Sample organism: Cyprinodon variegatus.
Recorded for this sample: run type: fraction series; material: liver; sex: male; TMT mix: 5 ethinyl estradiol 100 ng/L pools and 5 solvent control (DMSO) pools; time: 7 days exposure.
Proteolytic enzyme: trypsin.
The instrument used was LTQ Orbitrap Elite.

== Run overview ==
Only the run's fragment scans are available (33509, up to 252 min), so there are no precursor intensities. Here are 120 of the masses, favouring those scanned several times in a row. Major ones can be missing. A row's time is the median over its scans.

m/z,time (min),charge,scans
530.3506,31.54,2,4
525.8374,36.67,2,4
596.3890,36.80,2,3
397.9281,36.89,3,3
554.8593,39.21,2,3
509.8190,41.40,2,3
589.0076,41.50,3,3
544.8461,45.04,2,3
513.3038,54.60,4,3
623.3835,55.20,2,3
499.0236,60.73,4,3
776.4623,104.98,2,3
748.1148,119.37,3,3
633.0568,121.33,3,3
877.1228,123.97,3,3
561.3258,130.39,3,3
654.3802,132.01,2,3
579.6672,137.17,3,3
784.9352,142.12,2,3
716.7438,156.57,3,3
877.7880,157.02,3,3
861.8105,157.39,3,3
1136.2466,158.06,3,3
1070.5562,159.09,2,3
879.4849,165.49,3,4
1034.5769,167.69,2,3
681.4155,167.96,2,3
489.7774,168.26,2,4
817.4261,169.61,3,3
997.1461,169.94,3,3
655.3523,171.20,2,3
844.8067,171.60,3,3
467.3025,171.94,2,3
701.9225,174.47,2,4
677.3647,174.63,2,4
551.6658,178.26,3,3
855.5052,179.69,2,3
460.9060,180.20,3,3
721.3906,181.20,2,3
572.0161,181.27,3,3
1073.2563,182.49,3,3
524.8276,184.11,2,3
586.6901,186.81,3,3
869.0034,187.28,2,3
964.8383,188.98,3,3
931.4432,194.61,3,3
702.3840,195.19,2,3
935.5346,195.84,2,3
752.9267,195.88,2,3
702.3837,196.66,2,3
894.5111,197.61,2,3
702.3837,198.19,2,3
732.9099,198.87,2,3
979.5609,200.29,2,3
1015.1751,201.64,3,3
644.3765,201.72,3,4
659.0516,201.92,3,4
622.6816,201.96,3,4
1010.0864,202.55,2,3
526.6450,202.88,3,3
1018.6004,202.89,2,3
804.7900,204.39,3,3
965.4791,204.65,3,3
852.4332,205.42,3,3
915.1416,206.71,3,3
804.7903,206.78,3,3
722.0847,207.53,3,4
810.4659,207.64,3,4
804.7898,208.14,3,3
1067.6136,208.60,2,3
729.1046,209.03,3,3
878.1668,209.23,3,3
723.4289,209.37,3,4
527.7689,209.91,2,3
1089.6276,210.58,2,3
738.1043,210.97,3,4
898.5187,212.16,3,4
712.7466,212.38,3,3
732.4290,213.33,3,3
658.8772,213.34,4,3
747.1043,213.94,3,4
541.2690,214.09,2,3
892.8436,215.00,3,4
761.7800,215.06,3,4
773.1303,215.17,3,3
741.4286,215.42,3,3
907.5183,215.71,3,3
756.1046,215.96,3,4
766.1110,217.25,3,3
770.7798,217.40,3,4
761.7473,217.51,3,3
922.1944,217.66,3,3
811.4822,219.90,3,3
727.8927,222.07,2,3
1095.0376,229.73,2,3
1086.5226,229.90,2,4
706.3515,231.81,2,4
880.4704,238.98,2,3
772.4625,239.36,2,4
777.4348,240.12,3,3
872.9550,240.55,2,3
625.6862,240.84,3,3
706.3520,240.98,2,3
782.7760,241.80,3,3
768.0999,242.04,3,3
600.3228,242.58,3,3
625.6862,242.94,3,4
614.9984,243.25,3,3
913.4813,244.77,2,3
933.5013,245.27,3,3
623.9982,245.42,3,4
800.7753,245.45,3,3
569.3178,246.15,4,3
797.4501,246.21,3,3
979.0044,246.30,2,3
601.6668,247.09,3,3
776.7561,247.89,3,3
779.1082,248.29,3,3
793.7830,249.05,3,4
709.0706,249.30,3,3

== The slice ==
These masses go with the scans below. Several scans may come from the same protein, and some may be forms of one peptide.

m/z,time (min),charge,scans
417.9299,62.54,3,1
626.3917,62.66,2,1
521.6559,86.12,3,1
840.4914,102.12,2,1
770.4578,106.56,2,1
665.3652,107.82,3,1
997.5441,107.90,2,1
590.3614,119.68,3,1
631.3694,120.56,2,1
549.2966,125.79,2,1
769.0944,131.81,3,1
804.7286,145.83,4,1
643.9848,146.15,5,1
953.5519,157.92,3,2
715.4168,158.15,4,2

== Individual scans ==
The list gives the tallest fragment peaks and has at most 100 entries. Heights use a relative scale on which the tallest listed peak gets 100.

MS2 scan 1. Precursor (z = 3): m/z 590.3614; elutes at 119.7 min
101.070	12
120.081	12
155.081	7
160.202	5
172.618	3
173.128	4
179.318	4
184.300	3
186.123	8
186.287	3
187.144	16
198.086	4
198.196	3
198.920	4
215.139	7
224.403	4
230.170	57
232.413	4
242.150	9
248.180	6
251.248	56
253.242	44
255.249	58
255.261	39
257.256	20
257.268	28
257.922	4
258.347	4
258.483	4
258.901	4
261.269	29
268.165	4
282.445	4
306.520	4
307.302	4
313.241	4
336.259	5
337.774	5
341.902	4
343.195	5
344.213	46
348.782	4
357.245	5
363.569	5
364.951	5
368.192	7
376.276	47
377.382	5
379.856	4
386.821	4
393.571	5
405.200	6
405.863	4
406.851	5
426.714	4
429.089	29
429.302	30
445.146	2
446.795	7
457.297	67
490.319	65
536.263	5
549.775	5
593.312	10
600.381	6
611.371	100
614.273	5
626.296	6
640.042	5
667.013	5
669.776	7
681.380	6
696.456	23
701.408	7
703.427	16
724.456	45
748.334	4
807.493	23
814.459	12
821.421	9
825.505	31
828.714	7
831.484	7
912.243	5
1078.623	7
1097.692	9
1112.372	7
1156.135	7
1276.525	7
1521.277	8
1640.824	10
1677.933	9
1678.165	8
Proposed sequence: (+229.16)-NIPGITLQNVNK(+229.16)
Confidence in the match: 0.99
From: Ribosomal protein L4 (A0A3Q2CHN4)
Fragment matches: 376.276 y1+ +K(+229.16), 490.319 y2+ +N, 703.427 y4+ +NV, 831.484 y5+ +Q, 344.213 b1+ +(+229.16)-N, 457.297 b2+ +I, 611.371 b4+ +PG, 724.456 b5+ +I, 825.505 b6+ +T, 814.459 y5-NH3+, 807.493 b6-H2O+, 429.302 a2+, 696.456 a5+, 268.165 int(IPG), 343.195 int(TLQ), 101.070 immonium Q, 230.170 tag ion

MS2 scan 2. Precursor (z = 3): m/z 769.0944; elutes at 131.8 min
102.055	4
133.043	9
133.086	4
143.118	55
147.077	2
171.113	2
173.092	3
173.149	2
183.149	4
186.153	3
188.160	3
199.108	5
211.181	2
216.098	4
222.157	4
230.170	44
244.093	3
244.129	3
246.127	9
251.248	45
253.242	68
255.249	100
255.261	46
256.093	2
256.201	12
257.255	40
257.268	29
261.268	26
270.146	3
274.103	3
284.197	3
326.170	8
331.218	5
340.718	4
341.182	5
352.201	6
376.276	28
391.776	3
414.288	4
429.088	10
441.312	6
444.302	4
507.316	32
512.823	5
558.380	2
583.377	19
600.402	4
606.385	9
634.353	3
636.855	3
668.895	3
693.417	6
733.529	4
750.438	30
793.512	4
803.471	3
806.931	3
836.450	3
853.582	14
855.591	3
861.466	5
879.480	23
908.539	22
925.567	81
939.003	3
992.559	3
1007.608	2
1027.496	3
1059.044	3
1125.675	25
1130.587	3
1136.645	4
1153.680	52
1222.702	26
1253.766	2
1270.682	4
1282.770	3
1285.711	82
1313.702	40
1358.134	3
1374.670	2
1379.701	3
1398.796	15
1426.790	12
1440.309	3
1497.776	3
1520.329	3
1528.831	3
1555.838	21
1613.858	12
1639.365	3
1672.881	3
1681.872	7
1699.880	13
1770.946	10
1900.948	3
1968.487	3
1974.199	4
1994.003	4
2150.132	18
Proposed sequence: (+229.16)-TIRPLDVEC(+57.02)IEGSVMK(+229.16)
Confidence in the match: 0.99
From: Pyruvate dehydrogenase E1 component subunit beta (A0A3Q2DJD7)
Fragment matches: 376.276 y1+ +K(+229.16), 507.316 y2+ +M, 606.385 y3+ +V, 693.417 y4+ +S, 750.438 y5+ +G, 879.480 y6+ +E, 992.559 y7+ +I, 331.218 b1+ +(+229.16)-T, 444.302 b2+ +I, 600.402 b3+ +R, 925.567 b6+ +PLD, 512.823 b7++ +V, 1153.680 b8+ +E, 1313.702 b9+ +C(+57.02), 1426.790 b10+ +I, 1555.838 b11+ +E, 806.931 b12++ +G, 1699.880 b13+ +S, 861.466 y6-H2O+, 583.377 b3-NH3+, 340.718 b4-NH3++, 793.512 b5-NH3+, 908.539 b6-NH3+, 1007.608 b7-NH3+, 1136.645 b8-NH3+, 1681.872 b13-H2O+, 1125.675 a8+, 1285.711 a9+, 1398.796 a10+, 244.129 int(GSV), 256.093 int(EGS-H2O), 274.103 int(EGS), 326.170 int(PLD), 102.055 immonium E, 133.043 immonium C(cam), 230.170 tag ion

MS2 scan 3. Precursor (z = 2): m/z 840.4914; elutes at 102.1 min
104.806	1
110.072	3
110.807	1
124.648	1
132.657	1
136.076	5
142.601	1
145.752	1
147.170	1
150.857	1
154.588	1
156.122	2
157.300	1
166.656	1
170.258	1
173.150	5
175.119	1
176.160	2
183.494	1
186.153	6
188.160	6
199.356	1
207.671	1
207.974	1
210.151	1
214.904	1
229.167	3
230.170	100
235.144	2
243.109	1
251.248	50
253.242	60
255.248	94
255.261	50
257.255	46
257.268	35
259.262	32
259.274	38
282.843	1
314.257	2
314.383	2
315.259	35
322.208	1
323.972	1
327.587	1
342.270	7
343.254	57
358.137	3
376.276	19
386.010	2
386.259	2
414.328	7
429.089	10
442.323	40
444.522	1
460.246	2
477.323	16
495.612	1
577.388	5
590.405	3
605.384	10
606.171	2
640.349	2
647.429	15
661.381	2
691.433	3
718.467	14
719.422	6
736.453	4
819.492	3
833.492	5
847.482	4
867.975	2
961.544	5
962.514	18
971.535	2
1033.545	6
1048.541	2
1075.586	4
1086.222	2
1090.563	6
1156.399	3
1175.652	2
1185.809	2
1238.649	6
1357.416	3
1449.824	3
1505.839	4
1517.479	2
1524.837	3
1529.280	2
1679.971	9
Proposed sequence: (+229.16)-IVYNQDAGLTK(+229.16)
Confidence in the match: 0.99
From: Ribosomal protein L4 (A0A3Q2CHN4)
Fragment matches: 376.276 y1+ +K(+229.16), 477.323 y2+ +T, 590.405 y3+ +L, 647.429 y4+ +G, 718.467 y5+ +A, 833.492 y6+ +D, 961.544 y7+ +Q, 1075.586 y8+ +N, 1238.649 y9+ +Y, 343.254 b1+ +(+229.16)-I, 442.323 b2+ +V, 605.384 b3+ +Y, 719.422 b4+ +N, 847.482 b5+ +Q, 962.514 b6+ +D, 1033.545 b7+ +A, 1090.563 b8+ +G, 315.259 a1+, 414.328 a2+, 577.388 a3+, 691.433 a4+, 819.492 a5+, 1679.971 prec+, 358.137 int(NQD), 136.076 immonium Y, 230.170 tag ion

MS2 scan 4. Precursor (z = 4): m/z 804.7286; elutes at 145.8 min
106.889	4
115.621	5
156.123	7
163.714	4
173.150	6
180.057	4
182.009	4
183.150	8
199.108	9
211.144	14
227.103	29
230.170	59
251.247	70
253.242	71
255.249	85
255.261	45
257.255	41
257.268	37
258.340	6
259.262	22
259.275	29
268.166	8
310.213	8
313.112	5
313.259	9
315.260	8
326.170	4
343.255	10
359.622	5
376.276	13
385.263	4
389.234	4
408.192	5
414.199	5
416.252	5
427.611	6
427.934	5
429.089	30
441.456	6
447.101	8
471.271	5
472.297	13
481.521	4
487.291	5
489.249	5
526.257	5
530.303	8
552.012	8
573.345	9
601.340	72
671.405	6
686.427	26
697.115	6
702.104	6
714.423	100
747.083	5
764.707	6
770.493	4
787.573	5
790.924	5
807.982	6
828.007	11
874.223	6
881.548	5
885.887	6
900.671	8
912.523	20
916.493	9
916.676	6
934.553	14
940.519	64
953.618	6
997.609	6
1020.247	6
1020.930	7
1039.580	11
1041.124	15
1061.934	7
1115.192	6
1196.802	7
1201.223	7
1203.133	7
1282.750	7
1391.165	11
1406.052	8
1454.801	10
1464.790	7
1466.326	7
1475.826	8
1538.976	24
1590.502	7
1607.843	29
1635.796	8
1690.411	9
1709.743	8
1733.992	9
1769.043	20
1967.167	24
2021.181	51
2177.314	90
Proposed sequence: (+229.16)-IEEIPEVPLVVDDK(+229.16)VEGYK(+229.16)K(+229.16)
Confidence in the match: 0.99
From: Ribosomal protein L4 (A0A3Q2CHN4)
Fragment matches: 376.276 y1+ +K(+229.16), 953.618 y4+ +GYK(+229.16), 1538.976 y7+ +K(+229.16)VE, 552.012 y8+++ +D, 1769.043 y9+ +D, 934.553 y10++ +V, 1967.167 y11+ +V, 2177.314 y13+ +PL, 343.255 b1+ +(+229.16)-I, 472.297 b2+ +E, 601.340 b3+ +E, 714.423 b4+ +I, 940.519 b6+ +PE, 1039.580 b7+ +V, 315.260 a1+, 573.345 a3+, 686.427 a4+, 912.523 a6+, 310.213 int(VPL), 326.170 int(PEV), 230.170 tag ion

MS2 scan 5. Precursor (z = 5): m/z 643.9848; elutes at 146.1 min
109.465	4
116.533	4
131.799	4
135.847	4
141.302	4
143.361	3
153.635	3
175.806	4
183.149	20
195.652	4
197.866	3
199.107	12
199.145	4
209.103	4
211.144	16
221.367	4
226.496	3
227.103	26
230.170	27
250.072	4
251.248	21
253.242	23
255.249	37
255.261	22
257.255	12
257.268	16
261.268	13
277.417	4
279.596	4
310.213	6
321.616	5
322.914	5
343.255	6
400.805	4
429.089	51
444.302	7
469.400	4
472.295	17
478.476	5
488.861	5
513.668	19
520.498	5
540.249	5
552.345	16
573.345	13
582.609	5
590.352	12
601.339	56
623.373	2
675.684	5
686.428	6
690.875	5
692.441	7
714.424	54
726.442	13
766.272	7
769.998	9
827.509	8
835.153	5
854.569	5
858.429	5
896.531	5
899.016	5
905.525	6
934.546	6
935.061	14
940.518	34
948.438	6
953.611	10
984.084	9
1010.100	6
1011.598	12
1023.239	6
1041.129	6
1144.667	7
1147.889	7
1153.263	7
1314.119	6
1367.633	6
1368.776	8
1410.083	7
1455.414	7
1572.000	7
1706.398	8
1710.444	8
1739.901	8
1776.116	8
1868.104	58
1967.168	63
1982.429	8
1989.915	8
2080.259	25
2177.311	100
The same neutral mass as scan 4, at another charge and at about the same time. Shared peaks include scan 4's b1+, b2+, b3+, b4+, b6+, y4+, y11+ and y13+.
Proposed sequence: (+229.16)-IEEIPEVPLVVDDK(+229.16)VEGYK(+229.16)K(+229.16)
Confidence in the match: 0.99
From: Ribosomal protein L4 (A0A3Q2CHN4)
Fragment matches: 953.611 y4+, 769.998 y7++ +K(+229.16)VE, 513.668 y7+++, 827.509 y8++ +D, 590.352 y9+++ +D, 1868.104 y10+ +V, 623.373 y10+++, 1967.168 y11+ +V, 984.084 y11++, 2080.259 y12+ +L, 2177.311 y13+ +P, 726.442 y13+++, 343.255 b1+ +(+229.16)-I, 472.295 b2+ +E, 601.339 b3+ +E, 714.424 b4+ +I, 940.518 b6+ +PE, 444.302 a2+, 573.345 a3+, 686.428 a4+, 183.149 int(IP-CO), 199.107 int(PE-CO), 199.145 int(VV), 211.144 int(IP), 227.103 int(PE), 310.213 int(VPL), 230.170 tag ion

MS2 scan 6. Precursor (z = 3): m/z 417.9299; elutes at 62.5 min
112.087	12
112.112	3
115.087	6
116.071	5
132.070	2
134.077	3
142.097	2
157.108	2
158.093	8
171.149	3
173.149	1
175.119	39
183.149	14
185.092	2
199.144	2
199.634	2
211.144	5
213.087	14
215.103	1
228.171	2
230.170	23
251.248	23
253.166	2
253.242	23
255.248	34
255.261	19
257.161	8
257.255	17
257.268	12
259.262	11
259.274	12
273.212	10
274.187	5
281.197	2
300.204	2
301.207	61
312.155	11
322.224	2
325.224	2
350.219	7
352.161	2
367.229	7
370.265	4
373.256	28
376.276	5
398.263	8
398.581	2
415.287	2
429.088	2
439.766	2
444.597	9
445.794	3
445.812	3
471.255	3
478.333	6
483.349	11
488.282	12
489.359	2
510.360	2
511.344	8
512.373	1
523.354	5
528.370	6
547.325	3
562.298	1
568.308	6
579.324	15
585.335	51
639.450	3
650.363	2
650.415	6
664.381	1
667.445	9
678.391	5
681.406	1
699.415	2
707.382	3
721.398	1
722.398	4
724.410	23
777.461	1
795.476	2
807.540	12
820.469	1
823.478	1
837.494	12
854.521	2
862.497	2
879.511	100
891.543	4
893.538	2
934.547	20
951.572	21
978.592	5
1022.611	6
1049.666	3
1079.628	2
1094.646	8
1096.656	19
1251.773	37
Proposed sequence: (+229.16)-APIRPDVVR
Confidence in the match: 0.99
From: Ribosomal protein L4 (A0A3Q2CHN4)
Fragment matches: 175.119 y1+ +R, 274.187 y2+ +V, 373.256 y3+ +V, 488.282 y4+ +D, 585.335 y5+ +P, 854.521 y7+ +IR, 951.572 y8+ +P, 301.207 b1+ +(+229.16)-A, 398.263 b2+ +P, 511.344 b3+ +I, 667.445 b4+ +R, 978.592 b7+ +PDV, 157.108 y1-H2O+, 158.093 y1-NH3+, 257.161 y2-NH3+, 471.255 y4-NH3+, 568.308 y5-NH3+, 724.410 y6-NH3+, 837.494 y7-NH3+, 934.547 y8-NH3+, 650.415 b4-NH3+, 325.224 b4-H2O++, 862.497 b6-NH3+, 273.212 a1+, 370.265 a2+, 483.349 a3+, 639.450 a4+, 1251.773 prec+, 171.149 int(VV-CO), 183.149 int(PI-CO), 185.092 int(PD-CO), 199.144 int(VV), 211.144 int(PI), 213.087 int(PD), 215.103 int(DV), 312.155 int(PDV), 579.324 int(PIRPD), 678.391 int(PIRPDV), 112.087 immonium R-NH3, 230.170 tag ion

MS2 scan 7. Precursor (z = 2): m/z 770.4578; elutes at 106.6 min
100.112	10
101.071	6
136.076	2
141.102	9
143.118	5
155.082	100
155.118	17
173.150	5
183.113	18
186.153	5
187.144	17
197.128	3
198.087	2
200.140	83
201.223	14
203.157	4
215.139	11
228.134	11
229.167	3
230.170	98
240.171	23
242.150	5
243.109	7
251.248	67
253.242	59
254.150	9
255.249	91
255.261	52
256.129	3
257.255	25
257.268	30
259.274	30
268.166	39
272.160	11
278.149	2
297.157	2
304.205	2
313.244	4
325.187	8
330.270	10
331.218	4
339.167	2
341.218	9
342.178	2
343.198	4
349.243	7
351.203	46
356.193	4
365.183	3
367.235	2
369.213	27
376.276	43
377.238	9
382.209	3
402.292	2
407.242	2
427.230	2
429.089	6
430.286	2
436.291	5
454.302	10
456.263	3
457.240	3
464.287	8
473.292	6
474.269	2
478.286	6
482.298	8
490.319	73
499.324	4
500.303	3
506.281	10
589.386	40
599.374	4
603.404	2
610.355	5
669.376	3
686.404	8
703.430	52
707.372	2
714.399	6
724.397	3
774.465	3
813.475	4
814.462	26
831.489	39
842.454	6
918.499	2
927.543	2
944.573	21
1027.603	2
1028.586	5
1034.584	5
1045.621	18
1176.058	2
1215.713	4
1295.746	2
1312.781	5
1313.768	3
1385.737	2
Relative to scan 1, the neutral mass is about 229.16 Da lighter. Shared peaks include that scan's y1+, y2+, y4+ and y5+. Moved by the same mass: scan 1's b2+ to 228.134, b4+ to 382.209.
Proposed sequence: NIPGITLQNVNK(+229.16)
Confidence in the match: 0.99
From: Ribosomal protein L4 (A0A3Q2CHN4)
Fragment matches: 376.276 y1+ +K(+229.16), 490.319 y2+ +N, 589.386 y3+ +V, 703.430 y4+ +N, 831.489 y5+ +Q, 944.573 y6+ +L, 1045.621 y7+ +T, 1312.781 y10+ +PGI, 228.134 b2+ +NI, 325.187 b3+ +P, 382.209 b4+ +G, 473.292 y2-NH3+, 686.404 y4-NH3+, 814.462 y5-NH3+, 927.543 y6-NH3+, 1027.603 y7-H2O+, 1028.586 y7-NH3+, 1295.746 y10-NH3+, 365.183 b4-NH3+, 200.140 a2+, 254.150 int(GIT-H2O), 268.166 int(IPG), 272.160 int(GIT), 342.178 int(QNV), 343.198 int(TLQ), 356.193 int(LQN), 369.213 int(PGIT), 457.240 int(TLQN), 482.298 int(PGITL), 610.355 int(PGITLQ), 101.071 immonium Q, 230.170 tag ion

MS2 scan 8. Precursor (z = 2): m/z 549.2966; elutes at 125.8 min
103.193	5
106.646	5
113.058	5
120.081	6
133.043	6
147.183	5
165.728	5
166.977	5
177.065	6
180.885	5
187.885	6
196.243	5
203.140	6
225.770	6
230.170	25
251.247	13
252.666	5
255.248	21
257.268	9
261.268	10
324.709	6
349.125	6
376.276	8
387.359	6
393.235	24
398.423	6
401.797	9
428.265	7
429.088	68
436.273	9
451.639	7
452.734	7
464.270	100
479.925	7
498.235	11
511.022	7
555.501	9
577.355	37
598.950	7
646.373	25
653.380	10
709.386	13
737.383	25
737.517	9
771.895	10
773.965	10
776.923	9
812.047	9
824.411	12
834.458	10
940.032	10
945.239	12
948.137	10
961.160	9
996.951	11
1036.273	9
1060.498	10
Proposed sequence: (+229.16)-YAIC(+57.02)SALA
Confidence in the match: 0.99
From: Ribosomal protein L4 (A0A3Q2CHN4)
Fragment matches: 203.140 y2+ +LA, 393.235 b1+ +(+229.16)-Y, 464.270 b2+ +A, 577.355 b3+ +I, 737.383 b4+ +C(+57.02), 824.411 b5+ +S, 436.273 a2+, 709.386 a4+, 133.043 immonium C(cam), 230.170 tag ion

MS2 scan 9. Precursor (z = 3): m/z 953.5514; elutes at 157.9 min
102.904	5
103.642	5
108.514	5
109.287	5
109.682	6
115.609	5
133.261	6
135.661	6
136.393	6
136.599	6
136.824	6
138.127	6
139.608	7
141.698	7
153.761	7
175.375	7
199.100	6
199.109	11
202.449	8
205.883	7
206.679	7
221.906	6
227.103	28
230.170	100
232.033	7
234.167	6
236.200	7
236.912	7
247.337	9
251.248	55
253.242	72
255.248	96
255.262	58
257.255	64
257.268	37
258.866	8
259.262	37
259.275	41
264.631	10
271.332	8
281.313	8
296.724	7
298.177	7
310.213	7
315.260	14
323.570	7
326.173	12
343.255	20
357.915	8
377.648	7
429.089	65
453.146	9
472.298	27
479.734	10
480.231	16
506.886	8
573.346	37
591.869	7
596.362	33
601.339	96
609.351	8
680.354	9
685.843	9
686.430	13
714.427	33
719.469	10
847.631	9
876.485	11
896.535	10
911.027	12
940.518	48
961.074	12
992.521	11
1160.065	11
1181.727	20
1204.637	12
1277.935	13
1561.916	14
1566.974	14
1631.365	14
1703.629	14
Relative to scan 4, this peptide measures about 357.25 Da lighter. Recurring here: that scan's b1+, b2+, b3+, b4+ and b6+. Shifted by that mass: scan 4's y4+ to 596.362 (y3+ here), y7+ to 1181.727 (y6+ here).
Proposed sequence: (+229.16)-IEEIPEVPLVVDDK(+229.16)VEGYK(+229.16)
Confidence in the match: 0.90
From: Ribosomal protein L4 (A0A3Q2CHN4)
Fragment matches: 596.362 y3+ +GYK(+229.16), 1181.727 y6+ +K(+229.16)VE, 343.255 b1+ +(+229.16)-I, 472.298 b2+ +E, 601.339 b3+ +E, 714.427 b4+ +I, 940.518 b6+ +PE, 315.260 a1+, 573.346 a3+, 686.430 a4+, 310.213 int(VPL), 326.173 int(PEV), 230.170 tag ion

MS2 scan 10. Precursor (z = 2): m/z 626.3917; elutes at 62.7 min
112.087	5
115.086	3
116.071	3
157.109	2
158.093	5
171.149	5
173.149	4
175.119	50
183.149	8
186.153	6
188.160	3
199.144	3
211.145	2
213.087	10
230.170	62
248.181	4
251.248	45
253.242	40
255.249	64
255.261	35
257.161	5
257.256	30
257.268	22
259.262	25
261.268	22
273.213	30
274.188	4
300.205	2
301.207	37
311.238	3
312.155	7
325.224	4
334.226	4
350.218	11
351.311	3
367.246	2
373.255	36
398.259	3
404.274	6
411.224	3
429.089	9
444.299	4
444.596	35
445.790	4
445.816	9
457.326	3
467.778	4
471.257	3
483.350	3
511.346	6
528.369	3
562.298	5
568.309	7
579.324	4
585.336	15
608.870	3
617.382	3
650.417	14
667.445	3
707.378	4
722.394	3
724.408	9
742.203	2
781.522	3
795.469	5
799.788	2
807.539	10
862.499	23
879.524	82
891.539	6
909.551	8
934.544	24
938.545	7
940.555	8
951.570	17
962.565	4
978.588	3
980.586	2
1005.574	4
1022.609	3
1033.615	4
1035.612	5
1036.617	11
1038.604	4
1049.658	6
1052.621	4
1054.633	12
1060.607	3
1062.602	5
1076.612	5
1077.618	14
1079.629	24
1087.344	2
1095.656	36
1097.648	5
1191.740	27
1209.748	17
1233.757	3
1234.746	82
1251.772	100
Same neutral mass as scan 6, in a different charge state and at about the same time. Recurring here: scan 6's b3+, b4+, b7+, y1+, y2+, y3+, y5+ and y8+.
Proposed sequence: (+229.16)-APIRPDVVR
Confidence in the match: 0.99
From: Ribosomal protein L4 (A0A3Q2CHN4)
Fragment matches: 175.119 y1+ +R, 274.188 y2+ +V, 373.255 y3+ +V, 585.336 y5+ +PD, 951.570 y8+ +PIR, 301.207 b1+ +(+229.16)-A, 398.259 b2+ +P, 511.346 b3+ +I, 667.445 b4+ +R, 334.226 b4++, 879.524 b6+ +PD, 978.588 b7+ +V, 157.109 y1-H2O+, 158.093 y1-NH3+, 257.161 y2-NH3+, 471.257 y4-NH3+, 568.309 y5-NH3+, 724.408 y6-NH3+, 934.544 y8-NH3+, 467.778 y8-NH3++, 650.417 b4-NH3+, 325.224 b4-H2O++, 862.499 b6-NH3+, 273.213 a1+, 483.350 a3+, 617.382 prec-H2O++, 1251.772 prec+, 312.155 int(PDV), 367.246 int(PIR), 411.224 int(PDVV), 579.324 int(PIRPD), 112.087 immonium R-NH3, 230.170 tag ion

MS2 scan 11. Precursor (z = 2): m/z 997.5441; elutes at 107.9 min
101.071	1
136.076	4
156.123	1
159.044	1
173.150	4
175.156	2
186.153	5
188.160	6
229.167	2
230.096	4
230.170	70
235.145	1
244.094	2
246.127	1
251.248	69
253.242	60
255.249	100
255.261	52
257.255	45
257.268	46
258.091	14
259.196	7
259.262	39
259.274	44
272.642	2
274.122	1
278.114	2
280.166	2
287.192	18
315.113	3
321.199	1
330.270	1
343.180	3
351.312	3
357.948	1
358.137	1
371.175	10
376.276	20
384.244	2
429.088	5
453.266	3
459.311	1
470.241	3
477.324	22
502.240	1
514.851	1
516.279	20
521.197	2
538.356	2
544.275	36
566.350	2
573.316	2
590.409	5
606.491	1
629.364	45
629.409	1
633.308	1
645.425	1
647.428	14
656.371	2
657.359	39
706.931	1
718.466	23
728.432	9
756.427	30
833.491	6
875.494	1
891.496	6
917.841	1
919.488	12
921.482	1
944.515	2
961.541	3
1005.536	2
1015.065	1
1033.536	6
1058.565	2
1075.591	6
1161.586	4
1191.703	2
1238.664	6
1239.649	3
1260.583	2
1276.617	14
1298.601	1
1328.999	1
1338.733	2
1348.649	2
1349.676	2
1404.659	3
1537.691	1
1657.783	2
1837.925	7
Compared with scan 3, this peptide measures about 314.11 Da heavier. The peaks in common include that scan's y1+, y2+, y3+, y4+, y5+, y6+, y8+ and y9+. Shifted by that mass: that scan's b1+ to 657.359 (b4+ here), b2+ to 756.427 (b5+ here), b3+ to 919.488 (b6+ here), b4+ to 1033.536 (b7+ here), b5+ to 1161.586 (b8+ here).
Proposed sequence: (+229.16)-GPC(+57.02)IVYNQDAGLTK(+229.16)
Confidence in the match: 0.99
From: Ribosomal protein L4 (A0A3Q2CHN4)
Fragment matches: 376.276 y1+ +K(+229.16), 477.324 y2+ +T, 590.409 y3+ +L, 647.428 y4+ +G, 718.466 y5+ +A, 833.491 y6+ +D, 1075.591 y8+ +NQ, 1238.664 y9+ +Y, 287.192 b1+ +(+229.16)-G, 384.244 b2+ +P, 544.275 b3+ +C(+57.02), 657.359 b4+ +I, 756.427 b5+ +V, 919.488 b6+ +Y, 1033.536 b7+ +N, 1161.586 b8+ +Q, 1276.617 b9+ +D, 459.311 y2-H2O+, 944.515 y7-NH3+, 1058.565 y8-NH3+, 259.196 a1+, 516.279 a3+, 629.364 a4+, 728.432 a5+, 891.496 a6+, 1005.536 a7+, 244.094 int(DAG), 358.137 int(NQD), 371.175 int(PC(+57.02)I), 470.241 int(PC(+57.02)IV), 521.197 int(YNQD), 633.308 int(PC(+57.02)IVY), 101.071 immonium Q, 136.076 immonium Y, 230.170 tag ion

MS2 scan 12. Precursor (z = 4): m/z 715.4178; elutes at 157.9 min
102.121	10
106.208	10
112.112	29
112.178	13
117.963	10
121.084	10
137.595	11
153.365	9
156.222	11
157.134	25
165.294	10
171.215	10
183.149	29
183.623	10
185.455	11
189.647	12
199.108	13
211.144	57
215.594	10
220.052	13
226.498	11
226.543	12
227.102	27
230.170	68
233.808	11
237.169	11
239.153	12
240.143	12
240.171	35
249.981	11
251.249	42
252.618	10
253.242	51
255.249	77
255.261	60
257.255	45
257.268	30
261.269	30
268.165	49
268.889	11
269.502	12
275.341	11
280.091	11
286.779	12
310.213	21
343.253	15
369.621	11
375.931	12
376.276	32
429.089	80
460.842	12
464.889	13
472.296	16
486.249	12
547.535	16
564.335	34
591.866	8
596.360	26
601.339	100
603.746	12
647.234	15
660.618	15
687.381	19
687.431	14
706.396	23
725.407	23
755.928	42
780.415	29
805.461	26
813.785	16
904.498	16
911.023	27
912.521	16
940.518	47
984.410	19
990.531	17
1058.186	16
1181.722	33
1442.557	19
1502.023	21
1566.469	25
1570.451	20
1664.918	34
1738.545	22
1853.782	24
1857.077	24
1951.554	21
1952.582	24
Same neutral mass as scan 9, in a different charge state and at about the same time. Shared peaks include scan 9's b1+, b2+, b3+, b6+, y3+ and y6+.
Proposed sequence: (+229.16)-IEEIPEVPLVVDDK(+229.16)VEGYK(+229.16)
Confidence in the match: 0.99
From: Ribosomal protein L4 (A0A3Q2CHN4)
Fragment matches: 376.276 y1+ +K(+229.16), 596.360 y3+ +GY, 725.407 y4+ +E, 1181.722 y6+ +K(+229.16)V, 706.396 y8++ +DD, 755.928 y9++ +V, 805.461 y10++ +V, 343.253 b1+ +(+229.16)-I, 472.296 b2+ +E, 601.339 b3+ +E, 940.518 b6+ +IPE, 912.521 a6+, 230.170 tag ion

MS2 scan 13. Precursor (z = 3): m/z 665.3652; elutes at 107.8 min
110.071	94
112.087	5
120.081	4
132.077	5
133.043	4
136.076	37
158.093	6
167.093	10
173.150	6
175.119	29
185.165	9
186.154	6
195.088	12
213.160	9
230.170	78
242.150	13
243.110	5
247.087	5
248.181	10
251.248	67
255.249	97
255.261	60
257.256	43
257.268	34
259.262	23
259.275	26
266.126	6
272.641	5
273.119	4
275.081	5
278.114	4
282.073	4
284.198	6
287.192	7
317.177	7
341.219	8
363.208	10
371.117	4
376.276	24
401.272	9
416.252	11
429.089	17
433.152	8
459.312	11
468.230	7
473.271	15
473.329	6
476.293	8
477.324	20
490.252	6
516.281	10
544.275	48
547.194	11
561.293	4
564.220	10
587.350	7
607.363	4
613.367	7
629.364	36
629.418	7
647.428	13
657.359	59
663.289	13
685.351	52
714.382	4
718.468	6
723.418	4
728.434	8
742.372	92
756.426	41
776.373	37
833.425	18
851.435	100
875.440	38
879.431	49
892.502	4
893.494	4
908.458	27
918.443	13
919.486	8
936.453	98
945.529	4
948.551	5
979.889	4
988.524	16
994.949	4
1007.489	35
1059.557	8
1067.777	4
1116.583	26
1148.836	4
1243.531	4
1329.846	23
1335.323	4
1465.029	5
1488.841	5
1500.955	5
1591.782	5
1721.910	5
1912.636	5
The same neutral mass as scan 11, at another charge and at about the same time. Shared peaks include that scan's b3+, b4+, b5+, b6+, y1+, y2+, y4+ and y5+.
Proposed sequence: (+229.16)-GPC(+57.02)IVYNQDAGLTK(+229.16)
Confidence in the match: 0.99
From: Ribosomal protein L4 (A0A3Q2CHN4)
Fragment matches: 376.276 y1+ +K(+229.16), 477.324 y2+ +T, 647.428 y4+ +GL, 718.468 y5+ +A, 287.192 b1+ +(+229.16)-G, 544.275 b3+ +PC(+57.02), 657.359 b4+ +I, 756.426 b5+ +V, 919.486 b6+ +Y, 459.312 y2-H2O+, 629.418 y4-H2O+, 516.281 a3+, 629.364 a4+, 728.434 a5+, 133.043 immonium C(cam), 136.076 immonium Y, 230.170 tag ion

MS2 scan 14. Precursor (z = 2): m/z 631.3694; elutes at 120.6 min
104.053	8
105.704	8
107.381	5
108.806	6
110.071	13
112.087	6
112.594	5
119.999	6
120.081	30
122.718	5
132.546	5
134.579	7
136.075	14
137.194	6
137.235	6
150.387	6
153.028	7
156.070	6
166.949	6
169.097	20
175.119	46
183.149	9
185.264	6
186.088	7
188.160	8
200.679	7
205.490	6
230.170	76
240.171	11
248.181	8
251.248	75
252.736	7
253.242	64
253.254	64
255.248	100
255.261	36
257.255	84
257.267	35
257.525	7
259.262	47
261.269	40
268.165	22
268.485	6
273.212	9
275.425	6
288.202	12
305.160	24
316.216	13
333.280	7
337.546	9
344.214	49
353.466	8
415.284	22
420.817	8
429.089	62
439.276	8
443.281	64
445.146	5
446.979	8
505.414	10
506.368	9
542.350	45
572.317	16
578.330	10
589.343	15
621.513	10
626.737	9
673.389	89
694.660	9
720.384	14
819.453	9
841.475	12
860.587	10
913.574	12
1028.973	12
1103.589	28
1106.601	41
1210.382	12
Proposed sequence: (+229.16)-NVVMPAVFR
Confidence in the match: 0.99
From: Ribosomal protein L4 (A0A3Q2CHN4)
Fragment matches: 175.119 y1+ +R, 589.343 y5+, 720.384 y6+ +M, 819.453 y7+ +V, 344.214 b1+ +(+229.16)-N, 443.281 b2+ +V, 542.350 b3+ +V, 673.389 b4+ +M, 841.475 b6+ +PA, 305.160 y2-NH3+, 572.317 y5-NH3+, 316.216 a1+, 415.284 a2+, 268.165 int(PAV), 104.053 immonium M, 112.087 immonium R-NH3, 120.081 immonium F, 230.170 tag ion

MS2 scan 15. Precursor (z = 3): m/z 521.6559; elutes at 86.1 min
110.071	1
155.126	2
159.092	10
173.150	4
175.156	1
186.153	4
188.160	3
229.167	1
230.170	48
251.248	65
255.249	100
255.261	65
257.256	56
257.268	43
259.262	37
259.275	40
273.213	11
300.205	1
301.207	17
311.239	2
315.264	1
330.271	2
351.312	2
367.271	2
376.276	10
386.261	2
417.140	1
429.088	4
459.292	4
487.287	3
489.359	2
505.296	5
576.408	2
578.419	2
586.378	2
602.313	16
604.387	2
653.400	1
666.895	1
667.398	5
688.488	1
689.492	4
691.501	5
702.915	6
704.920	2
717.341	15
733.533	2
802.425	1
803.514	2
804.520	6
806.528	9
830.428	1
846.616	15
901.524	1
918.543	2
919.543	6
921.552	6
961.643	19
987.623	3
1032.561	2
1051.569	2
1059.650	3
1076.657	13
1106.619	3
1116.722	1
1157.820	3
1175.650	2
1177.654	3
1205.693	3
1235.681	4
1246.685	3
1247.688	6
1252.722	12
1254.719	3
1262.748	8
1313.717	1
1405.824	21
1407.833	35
Proposed sequence: (+229.16)-AWN(+0.98)DIK(+229.16)K(+229.16)
Confidence in the match: 0.99
From: Ribosomal protein L4 (A0A3Q2CHN4)
Fragment matches: 376.276 y1+ +K(+229.16), 733.533 y2+ +K(+229.16), 367.271 y2++, 846.616 y3+ +I, 961.643 y4+ +D, 1262.748 y6+ +WN(+0.98), 301.207 b1+ +(+229.16)-A, 487.287 b2+ +W, 602.313 b3+ +N(+0.98), 717.341 b4+ +D, 830.428 b5+ +I, 1059.650 y5-NH3+, 273.213 a1+, 459.292 a2+, 802.425 a5+, 159.092 immonium W, 230.170 tag ion

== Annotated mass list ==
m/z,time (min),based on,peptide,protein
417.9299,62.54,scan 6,(+229.16)-APIRPDVVR,Ribosomal protein L4 (A0A3Q2CHN4)
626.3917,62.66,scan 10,(+229.16)-APIRPDVVR,Ribosomal protein L4 (A0A3Q2CHN4)
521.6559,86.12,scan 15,(+229.16)-AWN(+0.98)DIK(+229.16)K(+229.16),Ribosomal protein L4 (A0A3Q2CHN4)
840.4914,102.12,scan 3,(+229.16)-IVYNQDAGLTK(+229.16),Ribosomal protein L4 (A0A3Q2CHN4)
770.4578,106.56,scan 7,NIPGITLQNVNK(+229.16),Ribosomal protein L4 (A0A3Q2CHN4)
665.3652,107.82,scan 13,(+229.16)-GPC(+57.02)IVYNQDAGLTK(+229.16),Ribosomal protein L4 (A0A3Q2CHN4)
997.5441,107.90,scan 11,(+229.16)-GPC(+57.02)IVYNQDAGLTK(+229.16),Ribosomal protein L4 (A0A3Q2CHN4)
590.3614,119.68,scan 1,(+229.16)-NIPGITLQNVNK(+229.16),Ribosomal protein L4 (A0A3Q2CHN4)
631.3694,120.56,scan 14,(+229.16)-NVVMPAVFR,Ribosomal protein L4 (A0A3Q2CHN4)
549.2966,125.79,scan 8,(+229.16)-YAIC(+57.02)SALA,Ribosomal protein L4 (A0A3Q2CHN4)
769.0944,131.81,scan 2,(+229.16)-TIRPLDVEC(+57.02)IEGSVMK(+229.16),Pyruvate dehydrogenase E1 component subunit beta (A0A3Q2DJD7)
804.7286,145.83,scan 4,(+229.16)-IEEIPEVPLVVDDK(+229.16)VEGYK(+229.16)K(+229.16),Ribosomal protein L4 (A0A3Q2CHN4)
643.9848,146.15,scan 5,(+229.16)-IEEIPEVPLVVDDK(+229.16)VEGYK(+229.16)K(+229.16),Ribosomal protein L4 (A0A3Q2CHN4)
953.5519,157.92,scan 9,(+229.16)-IEEIPEVPLVVDDK(+229.16)VEGYK(+229.16),Ribosomal protein L4 (A0A3Q2CHN4)
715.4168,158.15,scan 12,(+229.16)-IEEIPEVPLVVDDK(+229.16)VEGYK(+229.16),Ribosomal protein L4 (A0A3Q2CHN4)

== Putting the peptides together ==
- Scans 1, 3, 4, 5, 6, 7, 8, 9, 10, 11, 12, 13, 14 and 15: 9 peptides of Ribosomal protein L4 (A0A3Q2CHN4). These scans cover residues 34-51, 135-142, 157-176, 189-195, 219-232 and 236-247 of its 377 residues.